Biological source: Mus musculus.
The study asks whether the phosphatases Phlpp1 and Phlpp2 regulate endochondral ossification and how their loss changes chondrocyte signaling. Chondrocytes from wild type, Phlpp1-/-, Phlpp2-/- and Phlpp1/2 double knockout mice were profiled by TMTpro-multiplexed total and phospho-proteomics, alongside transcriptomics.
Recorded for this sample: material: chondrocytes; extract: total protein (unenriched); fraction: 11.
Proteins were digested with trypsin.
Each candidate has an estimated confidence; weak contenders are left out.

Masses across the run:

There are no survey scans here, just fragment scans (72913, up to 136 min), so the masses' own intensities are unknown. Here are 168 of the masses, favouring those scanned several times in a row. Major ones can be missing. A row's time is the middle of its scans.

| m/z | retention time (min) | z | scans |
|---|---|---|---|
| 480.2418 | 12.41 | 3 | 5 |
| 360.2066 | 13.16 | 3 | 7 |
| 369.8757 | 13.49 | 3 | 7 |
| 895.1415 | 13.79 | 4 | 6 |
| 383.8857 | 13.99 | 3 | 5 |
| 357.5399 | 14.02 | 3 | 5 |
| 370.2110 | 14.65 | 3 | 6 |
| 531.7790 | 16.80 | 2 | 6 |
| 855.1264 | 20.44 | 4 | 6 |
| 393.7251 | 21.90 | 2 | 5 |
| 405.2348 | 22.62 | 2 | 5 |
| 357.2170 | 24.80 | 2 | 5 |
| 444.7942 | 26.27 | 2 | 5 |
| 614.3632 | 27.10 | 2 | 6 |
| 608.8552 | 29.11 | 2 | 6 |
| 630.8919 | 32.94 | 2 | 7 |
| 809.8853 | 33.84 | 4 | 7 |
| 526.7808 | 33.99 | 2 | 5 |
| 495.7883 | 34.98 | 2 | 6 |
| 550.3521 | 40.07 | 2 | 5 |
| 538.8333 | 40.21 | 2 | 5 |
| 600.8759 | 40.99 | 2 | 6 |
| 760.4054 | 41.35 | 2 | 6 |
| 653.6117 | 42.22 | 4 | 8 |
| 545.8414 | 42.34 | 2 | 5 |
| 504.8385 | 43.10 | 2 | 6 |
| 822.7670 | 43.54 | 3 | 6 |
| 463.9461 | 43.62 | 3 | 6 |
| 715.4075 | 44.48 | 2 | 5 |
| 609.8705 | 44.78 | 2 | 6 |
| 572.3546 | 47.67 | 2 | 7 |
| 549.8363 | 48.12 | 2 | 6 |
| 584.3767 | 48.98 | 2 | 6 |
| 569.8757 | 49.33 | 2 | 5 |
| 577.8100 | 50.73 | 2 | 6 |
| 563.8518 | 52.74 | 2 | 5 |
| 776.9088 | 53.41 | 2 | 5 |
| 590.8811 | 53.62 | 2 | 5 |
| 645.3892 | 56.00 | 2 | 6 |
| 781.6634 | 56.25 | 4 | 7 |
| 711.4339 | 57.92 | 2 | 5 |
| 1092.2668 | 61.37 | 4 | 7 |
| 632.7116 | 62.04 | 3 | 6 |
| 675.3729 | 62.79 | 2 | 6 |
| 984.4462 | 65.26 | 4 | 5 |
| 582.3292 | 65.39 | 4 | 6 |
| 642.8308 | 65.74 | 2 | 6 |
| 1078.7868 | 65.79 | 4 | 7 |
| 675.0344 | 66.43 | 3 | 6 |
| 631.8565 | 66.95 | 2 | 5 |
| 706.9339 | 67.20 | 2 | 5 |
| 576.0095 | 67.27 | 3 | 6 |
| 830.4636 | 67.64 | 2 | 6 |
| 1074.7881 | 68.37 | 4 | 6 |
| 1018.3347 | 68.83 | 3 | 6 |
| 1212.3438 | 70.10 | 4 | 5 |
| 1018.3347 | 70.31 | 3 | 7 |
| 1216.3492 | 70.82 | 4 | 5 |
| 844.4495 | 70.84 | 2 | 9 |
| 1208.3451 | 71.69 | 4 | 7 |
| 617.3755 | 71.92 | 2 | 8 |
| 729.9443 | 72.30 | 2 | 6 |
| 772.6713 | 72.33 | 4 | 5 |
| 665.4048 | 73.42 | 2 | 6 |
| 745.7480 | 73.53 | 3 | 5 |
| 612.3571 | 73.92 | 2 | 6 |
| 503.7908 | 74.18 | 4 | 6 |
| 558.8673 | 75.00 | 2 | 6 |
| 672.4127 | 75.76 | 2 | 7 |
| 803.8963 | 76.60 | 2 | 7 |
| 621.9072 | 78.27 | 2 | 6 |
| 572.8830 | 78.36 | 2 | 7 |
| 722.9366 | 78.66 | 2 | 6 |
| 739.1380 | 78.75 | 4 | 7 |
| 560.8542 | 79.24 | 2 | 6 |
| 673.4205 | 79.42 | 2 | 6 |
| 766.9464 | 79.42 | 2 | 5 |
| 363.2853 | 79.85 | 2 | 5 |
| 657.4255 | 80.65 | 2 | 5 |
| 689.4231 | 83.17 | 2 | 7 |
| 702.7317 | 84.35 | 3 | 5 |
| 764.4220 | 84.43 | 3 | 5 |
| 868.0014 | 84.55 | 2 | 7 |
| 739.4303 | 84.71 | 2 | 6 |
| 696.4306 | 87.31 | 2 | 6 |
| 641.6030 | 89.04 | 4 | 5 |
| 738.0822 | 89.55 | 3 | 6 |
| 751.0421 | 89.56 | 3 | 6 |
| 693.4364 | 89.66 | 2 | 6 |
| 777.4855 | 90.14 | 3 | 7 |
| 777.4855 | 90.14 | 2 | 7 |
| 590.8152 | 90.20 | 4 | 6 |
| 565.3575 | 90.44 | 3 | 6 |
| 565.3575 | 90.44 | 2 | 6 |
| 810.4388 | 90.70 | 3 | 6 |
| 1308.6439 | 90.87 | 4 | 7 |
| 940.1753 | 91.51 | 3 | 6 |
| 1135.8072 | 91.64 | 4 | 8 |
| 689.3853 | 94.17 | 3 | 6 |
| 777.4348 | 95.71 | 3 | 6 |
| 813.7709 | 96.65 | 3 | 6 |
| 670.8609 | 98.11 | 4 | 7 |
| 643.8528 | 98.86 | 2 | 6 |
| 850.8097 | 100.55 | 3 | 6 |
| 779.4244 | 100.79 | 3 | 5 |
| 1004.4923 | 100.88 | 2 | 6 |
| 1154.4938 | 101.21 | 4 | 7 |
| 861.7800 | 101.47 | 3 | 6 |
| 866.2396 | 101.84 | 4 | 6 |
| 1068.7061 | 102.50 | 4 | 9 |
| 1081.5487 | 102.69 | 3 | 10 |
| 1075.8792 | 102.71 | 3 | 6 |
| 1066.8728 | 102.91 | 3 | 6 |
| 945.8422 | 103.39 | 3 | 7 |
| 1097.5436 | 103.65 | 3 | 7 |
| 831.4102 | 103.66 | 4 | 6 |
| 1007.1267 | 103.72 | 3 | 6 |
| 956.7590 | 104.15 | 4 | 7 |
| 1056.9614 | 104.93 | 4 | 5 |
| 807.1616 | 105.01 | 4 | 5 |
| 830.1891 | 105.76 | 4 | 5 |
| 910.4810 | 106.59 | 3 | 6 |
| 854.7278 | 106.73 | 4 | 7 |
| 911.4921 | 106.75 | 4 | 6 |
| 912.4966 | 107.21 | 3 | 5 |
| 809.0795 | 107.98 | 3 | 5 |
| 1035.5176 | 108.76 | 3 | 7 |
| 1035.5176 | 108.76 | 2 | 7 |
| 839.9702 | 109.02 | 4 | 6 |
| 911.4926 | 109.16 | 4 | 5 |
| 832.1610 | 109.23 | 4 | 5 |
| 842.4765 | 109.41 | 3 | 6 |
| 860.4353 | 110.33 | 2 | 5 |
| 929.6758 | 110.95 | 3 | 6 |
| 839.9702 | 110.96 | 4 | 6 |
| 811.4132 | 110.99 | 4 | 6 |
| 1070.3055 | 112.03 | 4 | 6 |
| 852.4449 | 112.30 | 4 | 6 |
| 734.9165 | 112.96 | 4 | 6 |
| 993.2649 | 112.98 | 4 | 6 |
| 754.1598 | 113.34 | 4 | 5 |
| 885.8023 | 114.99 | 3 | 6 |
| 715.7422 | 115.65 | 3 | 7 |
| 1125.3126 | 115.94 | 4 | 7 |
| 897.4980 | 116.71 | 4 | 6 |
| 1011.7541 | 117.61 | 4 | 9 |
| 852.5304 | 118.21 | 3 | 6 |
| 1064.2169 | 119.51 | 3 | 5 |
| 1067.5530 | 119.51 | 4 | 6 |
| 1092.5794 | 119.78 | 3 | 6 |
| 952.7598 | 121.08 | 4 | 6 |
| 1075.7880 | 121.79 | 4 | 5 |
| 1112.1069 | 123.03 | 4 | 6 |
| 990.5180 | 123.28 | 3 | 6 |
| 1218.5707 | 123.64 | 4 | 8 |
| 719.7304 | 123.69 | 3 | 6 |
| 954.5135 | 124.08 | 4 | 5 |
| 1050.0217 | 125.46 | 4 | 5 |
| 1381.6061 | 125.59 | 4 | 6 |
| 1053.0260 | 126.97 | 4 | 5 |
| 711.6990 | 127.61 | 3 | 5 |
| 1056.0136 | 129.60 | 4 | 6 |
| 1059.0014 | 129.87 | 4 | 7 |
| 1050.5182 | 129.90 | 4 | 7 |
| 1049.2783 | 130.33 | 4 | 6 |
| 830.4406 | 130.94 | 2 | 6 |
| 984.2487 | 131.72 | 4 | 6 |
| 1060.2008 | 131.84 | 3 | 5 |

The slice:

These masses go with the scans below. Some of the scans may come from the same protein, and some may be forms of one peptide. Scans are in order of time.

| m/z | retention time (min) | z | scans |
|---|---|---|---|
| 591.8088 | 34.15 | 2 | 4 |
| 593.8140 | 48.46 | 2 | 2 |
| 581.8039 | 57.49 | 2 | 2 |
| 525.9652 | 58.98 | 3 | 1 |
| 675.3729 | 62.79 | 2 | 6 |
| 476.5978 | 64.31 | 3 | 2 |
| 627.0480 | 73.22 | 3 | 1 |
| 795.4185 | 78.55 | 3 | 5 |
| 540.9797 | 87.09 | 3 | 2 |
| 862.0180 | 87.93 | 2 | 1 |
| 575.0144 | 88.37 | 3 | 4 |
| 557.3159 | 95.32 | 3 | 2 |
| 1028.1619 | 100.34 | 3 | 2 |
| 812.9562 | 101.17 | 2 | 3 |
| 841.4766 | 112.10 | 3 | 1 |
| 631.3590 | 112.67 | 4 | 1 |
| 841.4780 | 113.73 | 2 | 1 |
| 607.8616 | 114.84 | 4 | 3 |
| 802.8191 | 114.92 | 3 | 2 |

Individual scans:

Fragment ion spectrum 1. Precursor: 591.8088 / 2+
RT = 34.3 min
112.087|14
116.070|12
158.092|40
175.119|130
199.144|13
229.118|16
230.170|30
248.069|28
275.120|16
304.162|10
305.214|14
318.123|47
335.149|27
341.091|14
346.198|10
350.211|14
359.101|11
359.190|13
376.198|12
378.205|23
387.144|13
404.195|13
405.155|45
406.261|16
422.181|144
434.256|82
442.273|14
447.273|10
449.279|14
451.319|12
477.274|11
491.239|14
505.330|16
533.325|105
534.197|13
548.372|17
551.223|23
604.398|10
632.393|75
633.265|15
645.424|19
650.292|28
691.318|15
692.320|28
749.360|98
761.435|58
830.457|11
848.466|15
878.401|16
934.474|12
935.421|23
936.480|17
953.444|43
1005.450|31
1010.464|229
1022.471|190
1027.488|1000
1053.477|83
Ion assignments:
  112.087 R-NH3 immonium
  158.092 y1-NH3
  175.119 y1
  305.214 whole tag
  318.123 y2-NH3
  335.149 y2
  405.155 y3-NH3
  406.261 a1
  422.181 y3
  434.256 b1
  505.330 a2
  533.325 b2
  534.197 y4-NH3
  551.223 y4
  604.398 a3
  632.393 b3
  633.265 y5-NH3
  650.292 y5
  749.360 y6
  761.435 b4
  830.457 b5-H2O
  848.466 b5
Candidate: (+304.21)-EVVESC(+57.02)R [confident, 99%]
Protein: UDP-glucose 6-dehydrogenase (Ugdh, O70475)

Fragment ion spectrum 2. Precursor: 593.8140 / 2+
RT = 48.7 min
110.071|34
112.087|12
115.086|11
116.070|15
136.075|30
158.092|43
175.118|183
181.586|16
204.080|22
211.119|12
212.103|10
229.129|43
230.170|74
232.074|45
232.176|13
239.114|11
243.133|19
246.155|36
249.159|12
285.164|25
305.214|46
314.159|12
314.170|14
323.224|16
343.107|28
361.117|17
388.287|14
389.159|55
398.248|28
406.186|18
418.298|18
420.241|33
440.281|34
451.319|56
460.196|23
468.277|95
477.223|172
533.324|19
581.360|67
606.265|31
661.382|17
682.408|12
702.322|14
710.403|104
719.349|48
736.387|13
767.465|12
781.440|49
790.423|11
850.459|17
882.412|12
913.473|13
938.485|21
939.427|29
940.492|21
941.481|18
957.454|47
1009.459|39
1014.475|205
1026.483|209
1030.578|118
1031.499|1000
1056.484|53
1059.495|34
Ion assignments:
  112.087 R-NH3 immonium
  136.075 Y immonium
  158.092 y1-NH3
  175.118 y1
  229.129 y2-NH3
  239.114 y4++
  246.155 y2
  305.214 whole tag
  314.170 int. IEA
  343.107 int. EAC(+57.02)-H2O
  361.117 int. EAC(+57.02)
  389.159 y3-NH3
  406.186 y3
  440.281 a1
  460.196 y4-NH3
  468.277 b1
  477.223 y4
  581.360 b2
  606.265 y5
  682.408 a3
  702.322 y6-NH3
  710.403 b3
  719.349 y6
  781.440 b4
Candidate: (+304.21)-YIEAC(+57.02)AR [confident, 99%]
Protein: UDP-glucose 6-dehydrogenase (Ugdh, O70475)

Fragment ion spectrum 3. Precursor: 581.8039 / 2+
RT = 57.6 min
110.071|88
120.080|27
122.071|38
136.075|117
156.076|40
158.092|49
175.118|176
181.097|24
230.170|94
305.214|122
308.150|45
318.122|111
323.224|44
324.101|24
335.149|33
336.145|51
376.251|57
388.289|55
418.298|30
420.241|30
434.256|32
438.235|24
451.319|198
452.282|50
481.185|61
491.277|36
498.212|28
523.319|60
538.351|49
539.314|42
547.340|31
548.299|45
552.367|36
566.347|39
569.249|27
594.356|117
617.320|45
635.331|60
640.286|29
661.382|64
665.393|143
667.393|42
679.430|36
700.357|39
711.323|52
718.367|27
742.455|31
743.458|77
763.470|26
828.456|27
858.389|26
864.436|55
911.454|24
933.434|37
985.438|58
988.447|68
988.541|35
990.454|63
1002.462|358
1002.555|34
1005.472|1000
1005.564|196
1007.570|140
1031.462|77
Ion assignments:
  120.080 F immonium
  136.075 Y immonium
  158.092 y1-NH3
  175.118 y1
  305.214 whole tag
  318.122 y2-NH3
  335.149 y2
  452.282 b1
  481.185 y3-NH3
  498.212 y3
  523.319 b2
  569.249 y4
  594.356 b3
  640.286 y5
  665.393 b4
  711.323 y6
  828.456 b5
Candidate: (+304.21)-FAAAYC(+57.02)R [confident, 99%]
Protein: Pyruvate dehydrogenase E1 component subunit alpha, somatic form, mitochondrial (Pdha1, P35486)

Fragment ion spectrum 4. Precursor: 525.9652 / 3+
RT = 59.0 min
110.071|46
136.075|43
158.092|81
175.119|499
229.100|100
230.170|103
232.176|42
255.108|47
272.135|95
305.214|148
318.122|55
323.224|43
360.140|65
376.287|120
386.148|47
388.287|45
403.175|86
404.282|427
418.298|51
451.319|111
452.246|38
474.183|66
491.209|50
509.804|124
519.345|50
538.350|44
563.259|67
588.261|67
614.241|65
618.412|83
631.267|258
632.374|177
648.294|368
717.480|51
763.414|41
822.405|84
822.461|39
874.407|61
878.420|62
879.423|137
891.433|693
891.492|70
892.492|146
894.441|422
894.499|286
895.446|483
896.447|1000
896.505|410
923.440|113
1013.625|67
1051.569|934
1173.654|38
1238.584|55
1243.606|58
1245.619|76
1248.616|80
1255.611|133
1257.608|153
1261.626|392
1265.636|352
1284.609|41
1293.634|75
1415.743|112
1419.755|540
Ion assignments:
  158.092 y1-NH3
  175.119 y1
  272.135 y2-H2O
  305.214 whole tag
  563.259 y4
  1013.625 b3
  1173.654 b4
Candidate: (+304.21)-FK(+304.21)EC(+57.02)LDR [doubtful, 30%] / another sequence or form [leaning, 70%]
Protein: N-alpha-acetyltransferase 15, NatA auxiliary subunit (Naa15, Q80UM3), if the peptide is right

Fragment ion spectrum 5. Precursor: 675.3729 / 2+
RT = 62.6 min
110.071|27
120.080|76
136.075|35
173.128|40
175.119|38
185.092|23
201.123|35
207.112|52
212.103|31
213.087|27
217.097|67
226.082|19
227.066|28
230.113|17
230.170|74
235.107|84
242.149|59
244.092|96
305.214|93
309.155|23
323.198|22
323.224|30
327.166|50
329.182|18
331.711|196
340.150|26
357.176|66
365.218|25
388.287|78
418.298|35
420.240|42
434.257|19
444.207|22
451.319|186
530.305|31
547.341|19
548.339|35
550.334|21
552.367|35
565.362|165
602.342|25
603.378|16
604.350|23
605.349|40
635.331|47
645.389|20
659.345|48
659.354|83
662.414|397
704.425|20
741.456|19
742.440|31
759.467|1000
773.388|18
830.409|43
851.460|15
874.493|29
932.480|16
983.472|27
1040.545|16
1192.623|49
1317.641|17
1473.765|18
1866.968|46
Ion assignments:
  120.080 F immonium
  173.128 int. SL-CO
  185.092 int. DP-CO
  201.123 int. SL
  207.112 a2
  212.103 int. PN
  213.087 int. DP
  217.097 b2-H2O
  235.107 b2
  242.149 int. LQ
  244.092 int. QD
  305.214 whole tag
  309.155 int. PPN
  329.182 int. SLQ
  357.176 int. LQD
  444.207 int. SLQD
  451.319 y1
  548.339 y2-NH3
  565.362 y2
  645.389 y3-NH3
  662.414 y3
  741.456 y4-H2O
  742.440 y4-NH3
  759.467 y4
  874.493 y5
Candidate: FSLQDPPNK(+304.21) [confident, 99%]
Protein: UDP-glucose 6-dehydrogenase (Ugdh, O70475)

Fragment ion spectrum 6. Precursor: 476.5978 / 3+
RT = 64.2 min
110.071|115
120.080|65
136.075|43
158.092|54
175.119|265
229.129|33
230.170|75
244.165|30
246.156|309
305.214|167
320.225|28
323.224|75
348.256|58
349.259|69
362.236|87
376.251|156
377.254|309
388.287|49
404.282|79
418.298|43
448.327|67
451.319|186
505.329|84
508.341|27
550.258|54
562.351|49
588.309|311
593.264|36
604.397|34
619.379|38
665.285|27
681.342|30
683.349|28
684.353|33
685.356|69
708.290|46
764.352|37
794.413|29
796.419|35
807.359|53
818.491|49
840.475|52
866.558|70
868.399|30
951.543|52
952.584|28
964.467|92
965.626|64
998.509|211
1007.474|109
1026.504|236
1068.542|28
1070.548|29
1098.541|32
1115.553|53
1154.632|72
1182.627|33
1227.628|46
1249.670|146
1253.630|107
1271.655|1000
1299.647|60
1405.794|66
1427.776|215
Ion assignments:
  158.092 y1-NH3
  175.119 y1
  229.129 y2-NH3
  246.156 y2
  305.214 whole tag
  404.282 b1
  505.329 b2
  588.309 y5
  604.397 b3
  708.290 y6-NH3
  807.359 y7-NH3
  840.475 b5
  1007.474 y9-NH3
  1154.632 a8
  1182.627 b8
  1427.776 p
Candidate: (+304.21)-VTVVDVNEAR with a sodium ion in place of a proton (+21.982 Da); the site is not settled [fairly confident, 90%]
Protein: UDP-glucose 6-dehydrogenase (Ugdh, O70475)

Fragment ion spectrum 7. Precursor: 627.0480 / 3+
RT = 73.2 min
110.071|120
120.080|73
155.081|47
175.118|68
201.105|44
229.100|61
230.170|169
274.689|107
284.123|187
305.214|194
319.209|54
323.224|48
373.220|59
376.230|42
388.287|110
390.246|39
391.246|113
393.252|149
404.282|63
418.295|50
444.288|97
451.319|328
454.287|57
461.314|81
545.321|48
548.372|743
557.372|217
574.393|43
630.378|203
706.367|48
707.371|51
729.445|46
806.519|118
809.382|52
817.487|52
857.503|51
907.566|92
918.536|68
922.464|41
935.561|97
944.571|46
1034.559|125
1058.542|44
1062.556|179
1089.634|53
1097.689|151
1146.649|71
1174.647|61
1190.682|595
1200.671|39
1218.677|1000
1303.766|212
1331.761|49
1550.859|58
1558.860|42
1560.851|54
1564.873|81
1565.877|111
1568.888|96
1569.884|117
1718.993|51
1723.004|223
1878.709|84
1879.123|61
Ion assignments:
  155.081 int. PG
  274.689 y2++
  284.123 int. PGE
  305.214 whole tag
  451.319 y1
  461.314 b1
  545.321 b7++
  548.372 y2
  557.372 b2-NH3
  574.393 b2
  817.487 b4-NH3
  907.566 a5
  918.536 b5-NH3
  935.561 b5
  944.571 y6
  1089.634 b7
  1190.682 a8
  1200.671 b8-H2O
  1218.677 b8
  1303.766 a9
  1331.761 b9
  1879.123 p
Candidate: (+304.21)-RIPYTPGEIPK(+304.21) [confident, 99%]
Protein: UDP-glucose 6-dehydrogenase (Ugdh, O70475)

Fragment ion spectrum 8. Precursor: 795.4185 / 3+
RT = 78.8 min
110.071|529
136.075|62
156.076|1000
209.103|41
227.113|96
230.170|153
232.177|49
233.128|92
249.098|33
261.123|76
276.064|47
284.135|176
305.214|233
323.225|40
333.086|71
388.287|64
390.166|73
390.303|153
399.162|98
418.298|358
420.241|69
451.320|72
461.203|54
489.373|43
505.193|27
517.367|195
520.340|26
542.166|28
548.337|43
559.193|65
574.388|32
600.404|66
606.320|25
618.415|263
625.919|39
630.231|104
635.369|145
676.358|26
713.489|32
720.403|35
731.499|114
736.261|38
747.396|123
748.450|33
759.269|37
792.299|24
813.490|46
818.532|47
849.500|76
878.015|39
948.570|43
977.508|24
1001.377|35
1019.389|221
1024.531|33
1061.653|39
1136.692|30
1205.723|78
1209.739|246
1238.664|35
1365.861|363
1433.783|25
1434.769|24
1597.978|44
Ion assignments:
  110.071 H immonium
  136.075 Y immonium
  156.076 y1
  209.103 y2-H2O
  227.113 y2
  233.128 int. PY-CO
  261.123 int. PY
  276.064 int. C(+57.02)D
  284.135 y3
  305.214 whole tag
  333.086 int. C(+57.02)DG
  390.166 int. PYE
  390.303 a1
  399.162 y4
  418.298 b1
  461.203 int. PYEA
  489.373 a2
  505.193 int. DPYE
  517.367 b2
  520.340 int. SK(+304.21)
  548.337 int. K(+304.21)D
  559.193 y5
  600.404 b3-H2O
  618.415 b3
  625.919 b6++
  630.231 y6
  635.369 int. SK(+304.21)D
  713.489 b4-H2O
  731.499 b4
  736.261 int. PYEAC(+57.02)D
  748.450 int. ISK(+304.21)D
  759.269 y7
  813.490 b9++
  818.532 b5
  878.015 b10++
  1001.377 y9-H2O
  1019.389 y9
  1365.861 b7
Candidate: (+304.21)-LVTISK(+304.21)DPYEAC(+57.02)DGAH [confident, 99%]
Protein: UDP-glucose 6-dehydrogenase (Ugdh, O70475)

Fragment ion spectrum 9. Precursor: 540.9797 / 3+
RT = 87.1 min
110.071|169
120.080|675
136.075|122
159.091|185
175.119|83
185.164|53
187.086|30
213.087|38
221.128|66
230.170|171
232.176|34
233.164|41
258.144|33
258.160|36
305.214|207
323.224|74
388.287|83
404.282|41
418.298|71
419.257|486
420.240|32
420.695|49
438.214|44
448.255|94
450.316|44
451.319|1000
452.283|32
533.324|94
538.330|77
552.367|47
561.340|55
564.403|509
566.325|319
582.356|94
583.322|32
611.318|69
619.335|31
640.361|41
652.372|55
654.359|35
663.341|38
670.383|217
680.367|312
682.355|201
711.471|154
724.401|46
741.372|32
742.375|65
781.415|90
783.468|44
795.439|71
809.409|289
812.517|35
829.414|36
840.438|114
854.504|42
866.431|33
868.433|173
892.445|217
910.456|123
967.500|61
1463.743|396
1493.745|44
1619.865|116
Ion assignments:
  120.080 F immonium
  305.214 whole tag
  419.257 b1
  451.319 y1
  538.330 a2
  564.403 y2
  566.325 b2
  652.372 a3
  663.341 b3-NH3
  680.367 b3
  711.471 y3
  781.415 a4
  809.409 b4
  812.517 y4
  892.445 b5-H2O
  910.456 b5
Candidate: (+304.21)-NFNETFLK(+304.21) [confident, 99%]
Protein: N-alpha-acetyltransferase 15, NatA auxiliary subunit (Naa15, Q80UM3)

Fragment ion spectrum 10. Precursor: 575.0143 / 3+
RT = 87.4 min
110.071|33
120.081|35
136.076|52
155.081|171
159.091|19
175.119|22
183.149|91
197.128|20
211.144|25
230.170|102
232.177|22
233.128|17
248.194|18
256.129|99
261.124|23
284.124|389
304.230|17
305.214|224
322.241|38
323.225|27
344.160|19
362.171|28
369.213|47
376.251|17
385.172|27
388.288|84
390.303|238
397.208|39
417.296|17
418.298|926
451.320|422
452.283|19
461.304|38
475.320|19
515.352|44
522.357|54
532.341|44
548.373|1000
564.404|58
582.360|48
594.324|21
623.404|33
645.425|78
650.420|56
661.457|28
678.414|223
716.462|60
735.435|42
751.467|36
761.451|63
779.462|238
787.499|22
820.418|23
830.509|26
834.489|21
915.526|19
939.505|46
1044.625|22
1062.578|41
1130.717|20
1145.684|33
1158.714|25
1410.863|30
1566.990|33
Relative to scan 7, the neutral mass is about 156.10 Da lighter. The peaks in common include that scan's y1 and y2. Moved by the same mass: scan 7's b2 to 418.298 (b1 here), b5 to 779.462 (b4 here), b8 to 1062.578 (b7 here).
Ion assignments:
  136.076 Y immonium
  155.081 int. PG
  183.149 int. IP-CO
  211.144 int. IP
  233.128 int. PY-CO
  256.129 int. TPG
  261.124 int. PY
  284.124 int. PGE
  305.214 whole tag
  344.160 int. PYT-H2O
  362.171 int. PYT
  385.172 int. TPGE
  390.303 a1
  397.208 int. PGEI
  418.298 b1
  451.320 y1
  515.352 b2
  548.373 y2
  650.420 a3
  661.457 y3
  678.414 b3
  751.467 a4
  761.451 b4-H2O
  779.462 b4
  915.526 b6-H2O
  1062.578 b7
Candidate: (+304.21)-IPYTPGEIPK(+304.21) [confident, 99%]
Protein: UDP-glucose 6-dehydrogenase (Ugdh, O70475)

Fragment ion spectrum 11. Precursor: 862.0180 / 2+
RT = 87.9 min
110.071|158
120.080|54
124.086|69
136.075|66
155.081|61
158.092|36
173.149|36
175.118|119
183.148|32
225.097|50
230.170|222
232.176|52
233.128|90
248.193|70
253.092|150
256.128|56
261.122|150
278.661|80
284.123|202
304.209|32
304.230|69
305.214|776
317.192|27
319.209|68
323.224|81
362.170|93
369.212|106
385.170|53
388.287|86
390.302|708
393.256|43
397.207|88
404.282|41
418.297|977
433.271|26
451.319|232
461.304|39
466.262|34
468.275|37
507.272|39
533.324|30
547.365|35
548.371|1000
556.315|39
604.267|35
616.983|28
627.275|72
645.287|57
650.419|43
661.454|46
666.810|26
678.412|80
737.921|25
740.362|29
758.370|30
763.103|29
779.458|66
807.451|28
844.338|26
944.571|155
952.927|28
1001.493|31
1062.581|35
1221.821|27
Same neutral mass as scan 10, at another charge. Recurring here: scan 10's b1, b3, b4, b7, y1, y2 and y3.
Ion assignments:
  136.075 Y immonium
  155.081 int. PG
  233.128 int. PY-CO
  256.128 int. TPG
  261.122 int. PY
  284.123 int. PGE
  305.214 whole tag
  362.170 int. PYT
  385.170 int. TPGE
  390.302 a1
  397.207 int. PGEI
  418.297 b1
  451.319 y1
  548.371 y2
  645.287 int. PYTPGE
  650.419 a3
  661.454 y3
  678.412 b3
  779.458 b4
  944.571 y6
  1062.581 b7
Candidate: (+304.21)-IPYTPGEIPK(+304.21) [confident, 98%]
Protein: UDP-glucose 6-dehydrogenase (Ugdh, O70475)

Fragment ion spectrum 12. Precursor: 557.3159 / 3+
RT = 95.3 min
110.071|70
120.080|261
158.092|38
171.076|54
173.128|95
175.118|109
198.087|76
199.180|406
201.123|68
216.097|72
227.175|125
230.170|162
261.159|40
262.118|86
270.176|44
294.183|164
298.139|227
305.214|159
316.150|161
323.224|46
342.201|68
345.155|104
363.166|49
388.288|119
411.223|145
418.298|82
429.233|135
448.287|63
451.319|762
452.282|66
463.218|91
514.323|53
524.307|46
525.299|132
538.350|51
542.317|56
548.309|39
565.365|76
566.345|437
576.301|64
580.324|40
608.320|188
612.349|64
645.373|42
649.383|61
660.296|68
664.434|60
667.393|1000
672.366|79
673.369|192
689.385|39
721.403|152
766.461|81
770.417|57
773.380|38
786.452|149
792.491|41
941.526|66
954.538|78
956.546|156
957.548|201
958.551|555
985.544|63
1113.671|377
Ion assignments:
  120.080 F immonium
  173.128 int. SL-CO
  198.087 int. NT-H2O
  199.180 a2
  201.123 int. SL
  216.097 int. NT
  227.175 b2
  261.159 int. LF
  262.118 int. FN
  298.139 int. IDS-H2O
  305.214 whole tag
  316.150 int. IDS
  342.201 b3
  345.155 int. FNT-H2O
  363.166 int. FNT
  411.223 b4-H2O
  429.233 b4
  451.319 y1
  463.218 int. DSLF
  514.323 a5
  524.307 b5-H2O
  542.317 b5
  566.345 y2
  612.349 y8-H2O++
  649.383 y3-H2O
  667.393 y3
  689.385 b6
  766.461 y4
  770.417 y11-NH3++
Candidate: IIDSLFNTVTDK(+304.21) [confident, 99%]
Protein: UDP-glucose 6-dehydrogenase (Ugdh, O70475)

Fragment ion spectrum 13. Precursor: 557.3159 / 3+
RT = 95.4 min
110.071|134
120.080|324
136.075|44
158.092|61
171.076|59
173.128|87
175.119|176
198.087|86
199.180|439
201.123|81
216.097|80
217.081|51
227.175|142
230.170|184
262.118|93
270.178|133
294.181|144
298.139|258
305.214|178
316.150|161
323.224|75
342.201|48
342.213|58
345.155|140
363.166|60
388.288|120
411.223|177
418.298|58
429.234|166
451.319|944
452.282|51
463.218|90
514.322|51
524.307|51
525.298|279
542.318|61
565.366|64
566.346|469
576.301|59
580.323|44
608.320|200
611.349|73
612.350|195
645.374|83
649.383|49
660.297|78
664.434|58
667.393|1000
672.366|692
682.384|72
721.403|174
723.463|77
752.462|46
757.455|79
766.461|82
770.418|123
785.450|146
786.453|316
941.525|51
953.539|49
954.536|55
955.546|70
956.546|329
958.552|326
Same precursor as scan 12 and at about the same time. The peaks in common include that scan's b2, b3, b4, b5, y1, y2, y3 and y4.
Ion assignments:
  120.080 F immonium
  173.128 int. SL-CO
  198.087 int. NT-H2O
  199.180 a2
  201.123 int. SL
  216.097 int. NT
  217.081 int. TD
  227.175 b2
  262.118 int. FN
  298.139 int. IDS-H2O
  305.214 whole tag
  316.150 int. IDS
  342.201 b3
  345.155 int. FNT-H2O
  363.166 int. FNT
  411.223 b4-H2O
  429.234 b4
  451.319 y1
  463.218 int. DSLF
  514.322 a5
  524.307 b5-H2O
  542.318 b5
  566.346 y2
  612.350 y8-H2O++
  649.383 y3-H2O
  667.393 y3
  766.461 y4
  770.418 y11-NH3++
Candidate: IIDSLFNTVTDK(+304.21) [confident, 99%]
Protein: UDP-glucose 6-dehydrogenase (Ugdh, O70475)

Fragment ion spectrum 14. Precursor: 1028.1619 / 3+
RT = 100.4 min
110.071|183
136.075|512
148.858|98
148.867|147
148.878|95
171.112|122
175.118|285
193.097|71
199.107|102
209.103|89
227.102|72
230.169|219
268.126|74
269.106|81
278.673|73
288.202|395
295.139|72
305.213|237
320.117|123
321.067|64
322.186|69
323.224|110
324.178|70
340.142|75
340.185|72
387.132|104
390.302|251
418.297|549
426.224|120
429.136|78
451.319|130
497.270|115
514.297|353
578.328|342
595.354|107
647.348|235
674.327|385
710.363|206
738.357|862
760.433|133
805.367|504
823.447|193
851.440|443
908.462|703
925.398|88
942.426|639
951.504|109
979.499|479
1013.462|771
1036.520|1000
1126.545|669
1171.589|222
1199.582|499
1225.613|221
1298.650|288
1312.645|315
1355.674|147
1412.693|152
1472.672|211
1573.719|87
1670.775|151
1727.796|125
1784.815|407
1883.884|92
Ion assignments:
  110.071 H immonium
  136.075 Y immonium
  171.112 int. IG
  175.118 y1
  199.107 int. PT
  209.103 int. AH
  227.102 int. PE
  269.106 int. HM
  288.202 y2
  305.213 whole tag
  321.067 int. C(+57.02)C(+57.02)
  322.186 int. IAH
  340.142 int. AHM
  340.185 int. PEI
  387.132 int. C(+57.02)PE
  390.302 a1
  418.297 b1
  429.136 int. HMC(+57.02)
  497.270 y4-NH3
  514.297 y4
  578.328 b2
  674.327 y5
  710.363 a3
  738.357 b3
  805.367 y6
  823.447 a4
  851.440 b4
  908.462 b5
  925.398 y7-NH3
  942.426 y7
  951.504 a6
  979.499 b6
  1013.462 y8
  1036.520 b7
  1126.545 y9
  1171.589 a8
  1199.582 b8
  1225.613 y10
  1298.650 b9
  1312.645 y11
  1355.674 b10
  1412.693 b11
  1472.672 y12
  1573.719 y13
  1670.775 y14
  1727.796 y15
  1784.815 y16
  1883.884 y17
Candidate: (+304.21)-IC(+57.02)C(+57.02)IGAGYVGGPTC(+57.02)SVIAHMC(+57.02)PEIR [confident, 99%]
Protein: UDP-glucose 6-dehydrogenase (Ugdh, O70475)

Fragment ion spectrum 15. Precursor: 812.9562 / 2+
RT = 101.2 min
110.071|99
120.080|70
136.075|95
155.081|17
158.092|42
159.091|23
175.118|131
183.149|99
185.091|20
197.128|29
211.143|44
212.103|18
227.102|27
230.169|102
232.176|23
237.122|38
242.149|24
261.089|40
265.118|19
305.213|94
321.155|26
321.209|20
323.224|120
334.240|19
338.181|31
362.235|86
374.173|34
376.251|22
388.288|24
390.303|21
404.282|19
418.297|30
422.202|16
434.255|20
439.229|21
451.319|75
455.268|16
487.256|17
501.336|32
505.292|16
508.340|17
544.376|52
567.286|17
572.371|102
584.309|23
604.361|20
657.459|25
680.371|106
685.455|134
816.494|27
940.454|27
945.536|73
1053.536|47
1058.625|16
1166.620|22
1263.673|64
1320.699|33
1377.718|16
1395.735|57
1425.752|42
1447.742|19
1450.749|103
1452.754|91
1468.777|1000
Ion assignments:
  136.075 Y immonium
  158.092 y1-NH3
  175.118 y1
  305.213 whole tag
  321.155 y2-NH3
  334.240 a1
  338.181 y2
  362.235 b1
  374.173 int. LME
  422.202 y3-NH3
  439.229 y3
  455.268 int. PILM
  487.256 int. ILME
  544.376 a3
  567.286 y4
  572.371 b3
  584.309 int. PILME
  657.459 a4
  680.371 y5
  685.455 b4
  816.494 b5
  940.454 y7
  945.536 b6
  1053.536 y8
  1058.625 b7
  1166.620 y9
  1263.673 y10
Candidate: (+304.21)-GPILMELQTYR [confident, 99%]
Protein: Pyruvate dehydrogenase E1 component subunit alpha, somatic form, mitochondrial (Pdha1, P35486)

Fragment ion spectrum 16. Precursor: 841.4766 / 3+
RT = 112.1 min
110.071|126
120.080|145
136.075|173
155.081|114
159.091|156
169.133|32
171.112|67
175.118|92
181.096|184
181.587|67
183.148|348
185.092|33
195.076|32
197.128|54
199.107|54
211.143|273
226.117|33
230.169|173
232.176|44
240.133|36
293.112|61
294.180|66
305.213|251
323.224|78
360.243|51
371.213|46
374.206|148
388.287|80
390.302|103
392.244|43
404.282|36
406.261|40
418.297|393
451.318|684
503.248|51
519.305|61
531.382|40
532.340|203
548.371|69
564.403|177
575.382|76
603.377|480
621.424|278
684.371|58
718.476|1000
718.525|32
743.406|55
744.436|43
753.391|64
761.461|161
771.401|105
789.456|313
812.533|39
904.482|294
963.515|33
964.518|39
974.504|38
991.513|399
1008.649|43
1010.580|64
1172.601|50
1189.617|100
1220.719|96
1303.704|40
Ion assignments:
  136.075 Y immonium
  155.081 int. PG
  159.091 W immonium
  171.112 int. GL
  181.096 int. PT-H2O
  183.148 int. LP-CO
  185.092 int. SP
  199.107 int. PT
  211.143 int. LP
  293.112 int. YE
  305.213 whole tag
  374.206 int. PIY
  390.302 a1
  418.297 b1
  451.318 y1
  503.248 int. PIYE
  532.340 b2
  564.403 y2
  575.382 a3
  603.377 b3
  621.424 y3
  718.476 y4
  761.461 a4
  789.456 b4
  904.482 b5
  963.515 a6
  964.518 a6 isotope
  991.513 b6
  1010.580 y6
  1189.617 b8
  1220.719 y8
Candidate: (+304.21)-INAWN(+0.98)SPTLPIYEPGLK(+304.21) [confident, 99%]
Protein: UDP-glucose 6-dehydrogenase (Ugdh, O70475)

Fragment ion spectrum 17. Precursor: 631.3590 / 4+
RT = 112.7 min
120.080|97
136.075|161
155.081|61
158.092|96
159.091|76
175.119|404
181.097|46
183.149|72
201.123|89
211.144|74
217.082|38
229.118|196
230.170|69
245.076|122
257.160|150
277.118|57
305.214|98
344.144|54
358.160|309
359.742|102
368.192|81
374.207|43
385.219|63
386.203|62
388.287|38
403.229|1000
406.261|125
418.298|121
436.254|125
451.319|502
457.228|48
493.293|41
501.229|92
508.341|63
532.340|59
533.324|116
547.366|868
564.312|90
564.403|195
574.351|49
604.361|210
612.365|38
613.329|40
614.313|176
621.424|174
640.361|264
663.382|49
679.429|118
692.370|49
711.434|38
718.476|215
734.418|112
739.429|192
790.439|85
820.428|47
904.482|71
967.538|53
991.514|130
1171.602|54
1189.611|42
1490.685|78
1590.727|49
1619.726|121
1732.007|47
The same neutral mass as scan 16, at another charge. A modification may sit on another residue here, which would move the fragments between the two sites. The peaks in common include scan 16's b1, b5, b6, b8, y1, y2, y3 and y4.
Ion assignments:
  136.075 Y immonium
  159.091 W immonium
  305.214 whole tag
  359.742 y4++
  374.207 int. PIY
  418.298 b1
  451.319 y1
  533.324 b2
  564.403 y2
  604.361 b3
  621.424 y3
  718.476 y4
  790.439 b4
  904.482 b5
  991.514 b6
  1171.602 b8-H2O
  1189.611 b8
Candidate: (+304.21)-IN(+0.98)AWNSPTLPIYEPGLK(+304.21) [confident, 98%]
Protein: UDP-glucose 6-dehydrogenase (Ugdh, O70475)

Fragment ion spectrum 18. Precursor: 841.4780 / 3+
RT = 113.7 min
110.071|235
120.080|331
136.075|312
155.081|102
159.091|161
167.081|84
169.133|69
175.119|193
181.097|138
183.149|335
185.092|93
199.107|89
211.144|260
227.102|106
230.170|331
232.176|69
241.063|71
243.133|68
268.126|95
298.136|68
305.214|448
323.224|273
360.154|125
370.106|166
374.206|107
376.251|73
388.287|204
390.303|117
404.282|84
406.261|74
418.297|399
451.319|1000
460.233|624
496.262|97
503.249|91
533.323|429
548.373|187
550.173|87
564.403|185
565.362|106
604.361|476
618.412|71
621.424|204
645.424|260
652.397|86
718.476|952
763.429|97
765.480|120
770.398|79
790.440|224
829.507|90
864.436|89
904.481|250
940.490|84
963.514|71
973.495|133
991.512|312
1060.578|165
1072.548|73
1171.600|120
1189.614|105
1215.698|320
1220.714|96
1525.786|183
The same precursor as scan 16, but 2 min later. A modification may sit on another residue here, which would move the fragments between the two sites. Recurring here: that scan's b5, b6, b8, y1, y2, y3, y4 and y8.
Ion assignments:
  136.075 Y immonium
  155.081 int. PG
  159.091 W immonium
  167.081 int. SP-H2O
  181.097 int. PT-H2O
  183.149 int. LP-CO
  185.092 int. SP
  199.107 int. PT
  211.144 int. LP
  227.102 int. EP
  305.214 whole tag
  374.206 int. PIY
  390.303 a1
  418.297 b1
  451.319 y1
  503.249 int. PIYE
  533.323 b2
  564.403 y2
  604.361 b3
  621.424 y3
  718.476 y4
  790.440 b4
  829.507 y5-H2O
  904.481 b5
  963.514 a6
  973.495 b6-H2O
  991.512 b6
  1171.600 b8-H2O
  1189.614 b8
  1220.714 y8
Candidate: (+304.21)-IN(+0.98)AWNSPTLPIYEPGLK(+304.21) [confident, 99%]
Protein: UDP-glucose 6-dehydrogenase (Ugdh, O70475)

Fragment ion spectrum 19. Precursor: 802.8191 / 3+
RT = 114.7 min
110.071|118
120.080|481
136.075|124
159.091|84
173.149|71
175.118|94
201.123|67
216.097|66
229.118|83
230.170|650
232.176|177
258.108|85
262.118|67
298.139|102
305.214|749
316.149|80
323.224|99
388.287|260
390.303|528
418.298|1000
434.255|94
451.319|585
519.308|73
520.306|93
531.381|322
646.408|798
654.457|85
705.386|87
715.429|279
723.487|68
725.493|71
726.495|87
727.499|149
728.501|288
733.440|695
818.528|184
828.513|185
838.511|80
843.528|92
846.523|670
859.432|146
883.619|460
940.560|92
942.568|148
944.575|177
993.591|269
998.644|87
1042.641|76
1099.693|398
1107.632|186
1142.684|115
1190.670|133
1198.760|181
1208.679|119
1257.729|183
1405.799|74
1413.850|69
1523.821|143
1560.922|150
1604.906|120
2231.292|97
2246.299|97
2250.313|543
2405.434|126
Ion assignments:
  120.080 F immonium
  201.123 int. SL
  216.097 int. NT
  229.118 int. ID
  262.118 int. FN
  298.139 int. IDS-H2O
  305.214 whole tag
  316.149 int. IDS
  390.303 a1
  418.298 b1
  451.319 y1
  531.381 b2
  646.408 b3
  715.429 b4-H2O
  733.440 b4
  818.528 a5
  828.513 b5-H2O
  846.523 b5
  883.619 y2
  993.591 b6
  998.644 y3
  1099.693 y4
  1107.632 b7
  1190.670 b8-H2O
  1198.760 y5
  1208.679 b8
  1413.850 y7
  1523.821 b11
  1560.922 y8
Candidate: (+304.21)-IIDSLFNTVTDK(+304.21)K(+304.21) [confident, 99%]
Protein: UDP-glucose 6-dehydrogenase (Ugdh, O70475)

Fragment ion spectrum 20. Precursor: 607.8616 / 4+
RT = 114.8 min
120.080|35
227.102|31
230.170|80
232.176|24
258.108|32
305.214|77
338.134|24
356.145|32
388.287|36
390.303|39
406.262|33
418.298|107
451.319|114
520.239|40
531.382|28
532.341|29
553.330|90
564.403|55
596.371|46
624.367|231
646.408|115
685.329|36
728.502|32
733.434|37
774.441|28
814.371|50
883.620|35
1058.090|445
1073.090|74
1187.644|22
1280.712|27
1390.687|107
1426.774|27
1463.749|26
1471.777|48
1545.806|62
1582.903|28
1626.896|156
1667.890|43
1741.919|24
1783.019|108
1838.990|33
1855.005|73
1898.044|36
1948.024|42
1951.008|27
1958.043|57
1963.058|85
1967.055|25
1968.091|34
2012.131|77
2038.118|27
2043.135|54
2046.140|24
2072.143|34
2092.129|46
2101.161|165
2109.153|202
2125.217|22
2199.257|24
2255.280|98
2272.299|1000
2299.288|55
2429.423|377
Ion assignments:
  120.080 F immonium
  305.214 whole tag
  390.303 a1
  418.298 b1
  451.319 y1
  531.382 b2
  646.408 b3
  733.434 b4
  883.620 y2
  1545.806 b11
  1582.903 y8
  1783.019 y10
  1898.044 y11
Candidate: (+304.21)-IIDSLFNTVTDK(+304.21)K(+304.21) + a sodium ion in place of a proton (+21.982 Da) (site open) [tentative, 40%] / another sequence or form [tentative, 60%]
Protein: UDP-glucose 6-dehydrogenase (Ugdh, O70475), if the peptide is right

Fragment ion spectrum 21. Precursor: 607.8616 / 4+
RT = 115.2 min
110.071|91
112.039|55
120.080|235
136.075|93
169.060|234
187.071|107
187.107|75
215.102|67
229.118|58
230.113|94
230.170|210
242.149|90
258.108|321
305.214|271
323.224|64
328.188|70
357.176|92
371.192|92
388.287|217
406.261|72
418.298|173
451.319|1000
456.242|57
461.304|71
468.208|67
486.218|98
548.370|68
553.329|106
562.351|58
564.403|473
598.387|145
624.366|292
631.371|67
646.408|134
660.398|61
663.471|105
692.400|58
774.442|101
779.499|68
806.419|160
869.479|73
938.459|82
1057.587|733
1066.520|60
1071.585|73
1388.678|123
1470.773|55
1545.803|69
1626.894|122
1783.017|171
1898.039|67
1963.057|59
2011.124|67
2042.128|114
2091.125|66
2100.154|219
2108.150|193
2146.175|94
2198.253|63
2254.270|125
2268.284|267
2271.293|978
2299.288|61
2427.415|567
Ion assignments:
  120.080 F immonium
  305.214 whole tag
  418.298 b1
  451.319 y1
  646.408 b3
  1545.803 b11
  1783.017 y10
  1898.039 y11
  2011.124 y12
Candidate: (+304.21)-IIDSLFNTVTDK(+304.21)K(+304.21) with a sodium ion in place of a proton (+21.982 Da) (unlocalised) [doubtful, 35%] / another sequence or form [leaning, 65%]
Protein: UDP-glucose 6-dehydrogenase (Ugdh, O70475), if the peptide is right

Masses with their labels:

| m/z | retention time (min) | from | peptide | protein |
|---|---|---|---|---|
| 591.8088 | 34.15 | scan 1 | (+304.21)-EVVESC(+57.02)R | Ugdh |
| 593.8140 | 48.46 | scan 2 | (+304.21)-YIEAC(+57.02)AR | Ugdh |
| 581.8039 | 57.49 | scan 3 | (+304.21)-FAAAYC(+57.02)R | Pdha1 |
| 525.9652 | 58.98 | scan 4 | (+304.21)-FK(+304.21)EC(+57.02)LDR (only a guess) | Naa15, if the peptide is right |
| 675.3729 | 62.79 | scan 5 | FSLQDPPNK(+304.21) | Ugdh |
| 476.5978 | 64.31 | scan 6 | (+304.21)-VTVVDVNEAR + a sodium ion in place of a proton (+21.982 Da) (site open) | Ugdh |
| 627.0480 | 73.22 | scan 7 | (+304.21)-RIPYTPGEIPK(+304.21) | Ugdh |
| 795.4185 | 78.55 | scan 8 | (+304.21)-LVTISK(+304.21)DPYEAC(+57.02)DGAH | Ugdh |
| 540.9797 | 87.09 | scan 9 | (+304.21)-NFNETFLK(+304.21) | Naa15 |
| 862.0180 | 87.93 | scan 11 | (+304.21)-IPYTPGEIPK(+304.21) | Ugdh |
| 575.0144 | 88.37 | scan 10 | (+304.21)-IPYTPGEIPK(+304.21) | Ugdh |
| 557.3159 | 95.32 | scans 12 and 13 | IIDSLFNTVTDK(+304.21) | Ugdh |
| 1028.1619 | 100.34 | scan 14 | (+304.21)-IC(+57.02)C(+57.02)IGAGYVGGPTC(+57.02)SVIAHMC(+57.02)PEIR | Ugdh |
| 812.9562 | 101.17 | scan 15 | (+304.21)-GPILMELQTYR | Pdha1 |
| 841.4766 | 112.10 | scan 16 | (+304.21)-INAWN(+0.98)SPTLPIYEPGLK(+304.21) | Ugdh |
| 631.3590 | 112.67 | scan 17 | (+304.21)-IN(+0.98)AWNSPTLPIYEPGLK(+304.21) | Ugdh |
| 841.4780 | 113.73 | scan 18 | (+304.21)-IN(+0.98)AWNSPTLPIYEPGLK(+304.21) | Ugdh |
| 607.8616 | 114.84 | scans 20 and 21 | (+304.21)-IIDSLFNTVTDK(+304.21)K(+304.21) plus a sodium ion in place of a proton (+21.982 Da), site not determined (only a guess) | Ugdh, if the peptide is right |
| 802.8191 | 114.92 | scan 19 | (+304.21)-IIDSLFNTVTDK(+304.21)K(+304.21) | Ugdh |

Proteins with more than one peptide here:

- Scans 1, 2, 5, 6, 7, 8, 10, 11, 12, 13, 14, 16, 17, 18 and 19: 11 peptides of UDP-glucose 6-dehydrogenase (Ugdh, O70475). These scans cover residues 7-65, 108-114, 318-330, 394-409 and 470-489 of its 493 residues. Scans 20 and 21 may belong here too.
- Scans 3 and 15: 2 peptides of Pyruvate dehydrogenase E1 component subunit alpha, somatic form, mitochondrial (Pdha1, P35486). These scans cover residues 268-274 and 278-288 of its 390 residues.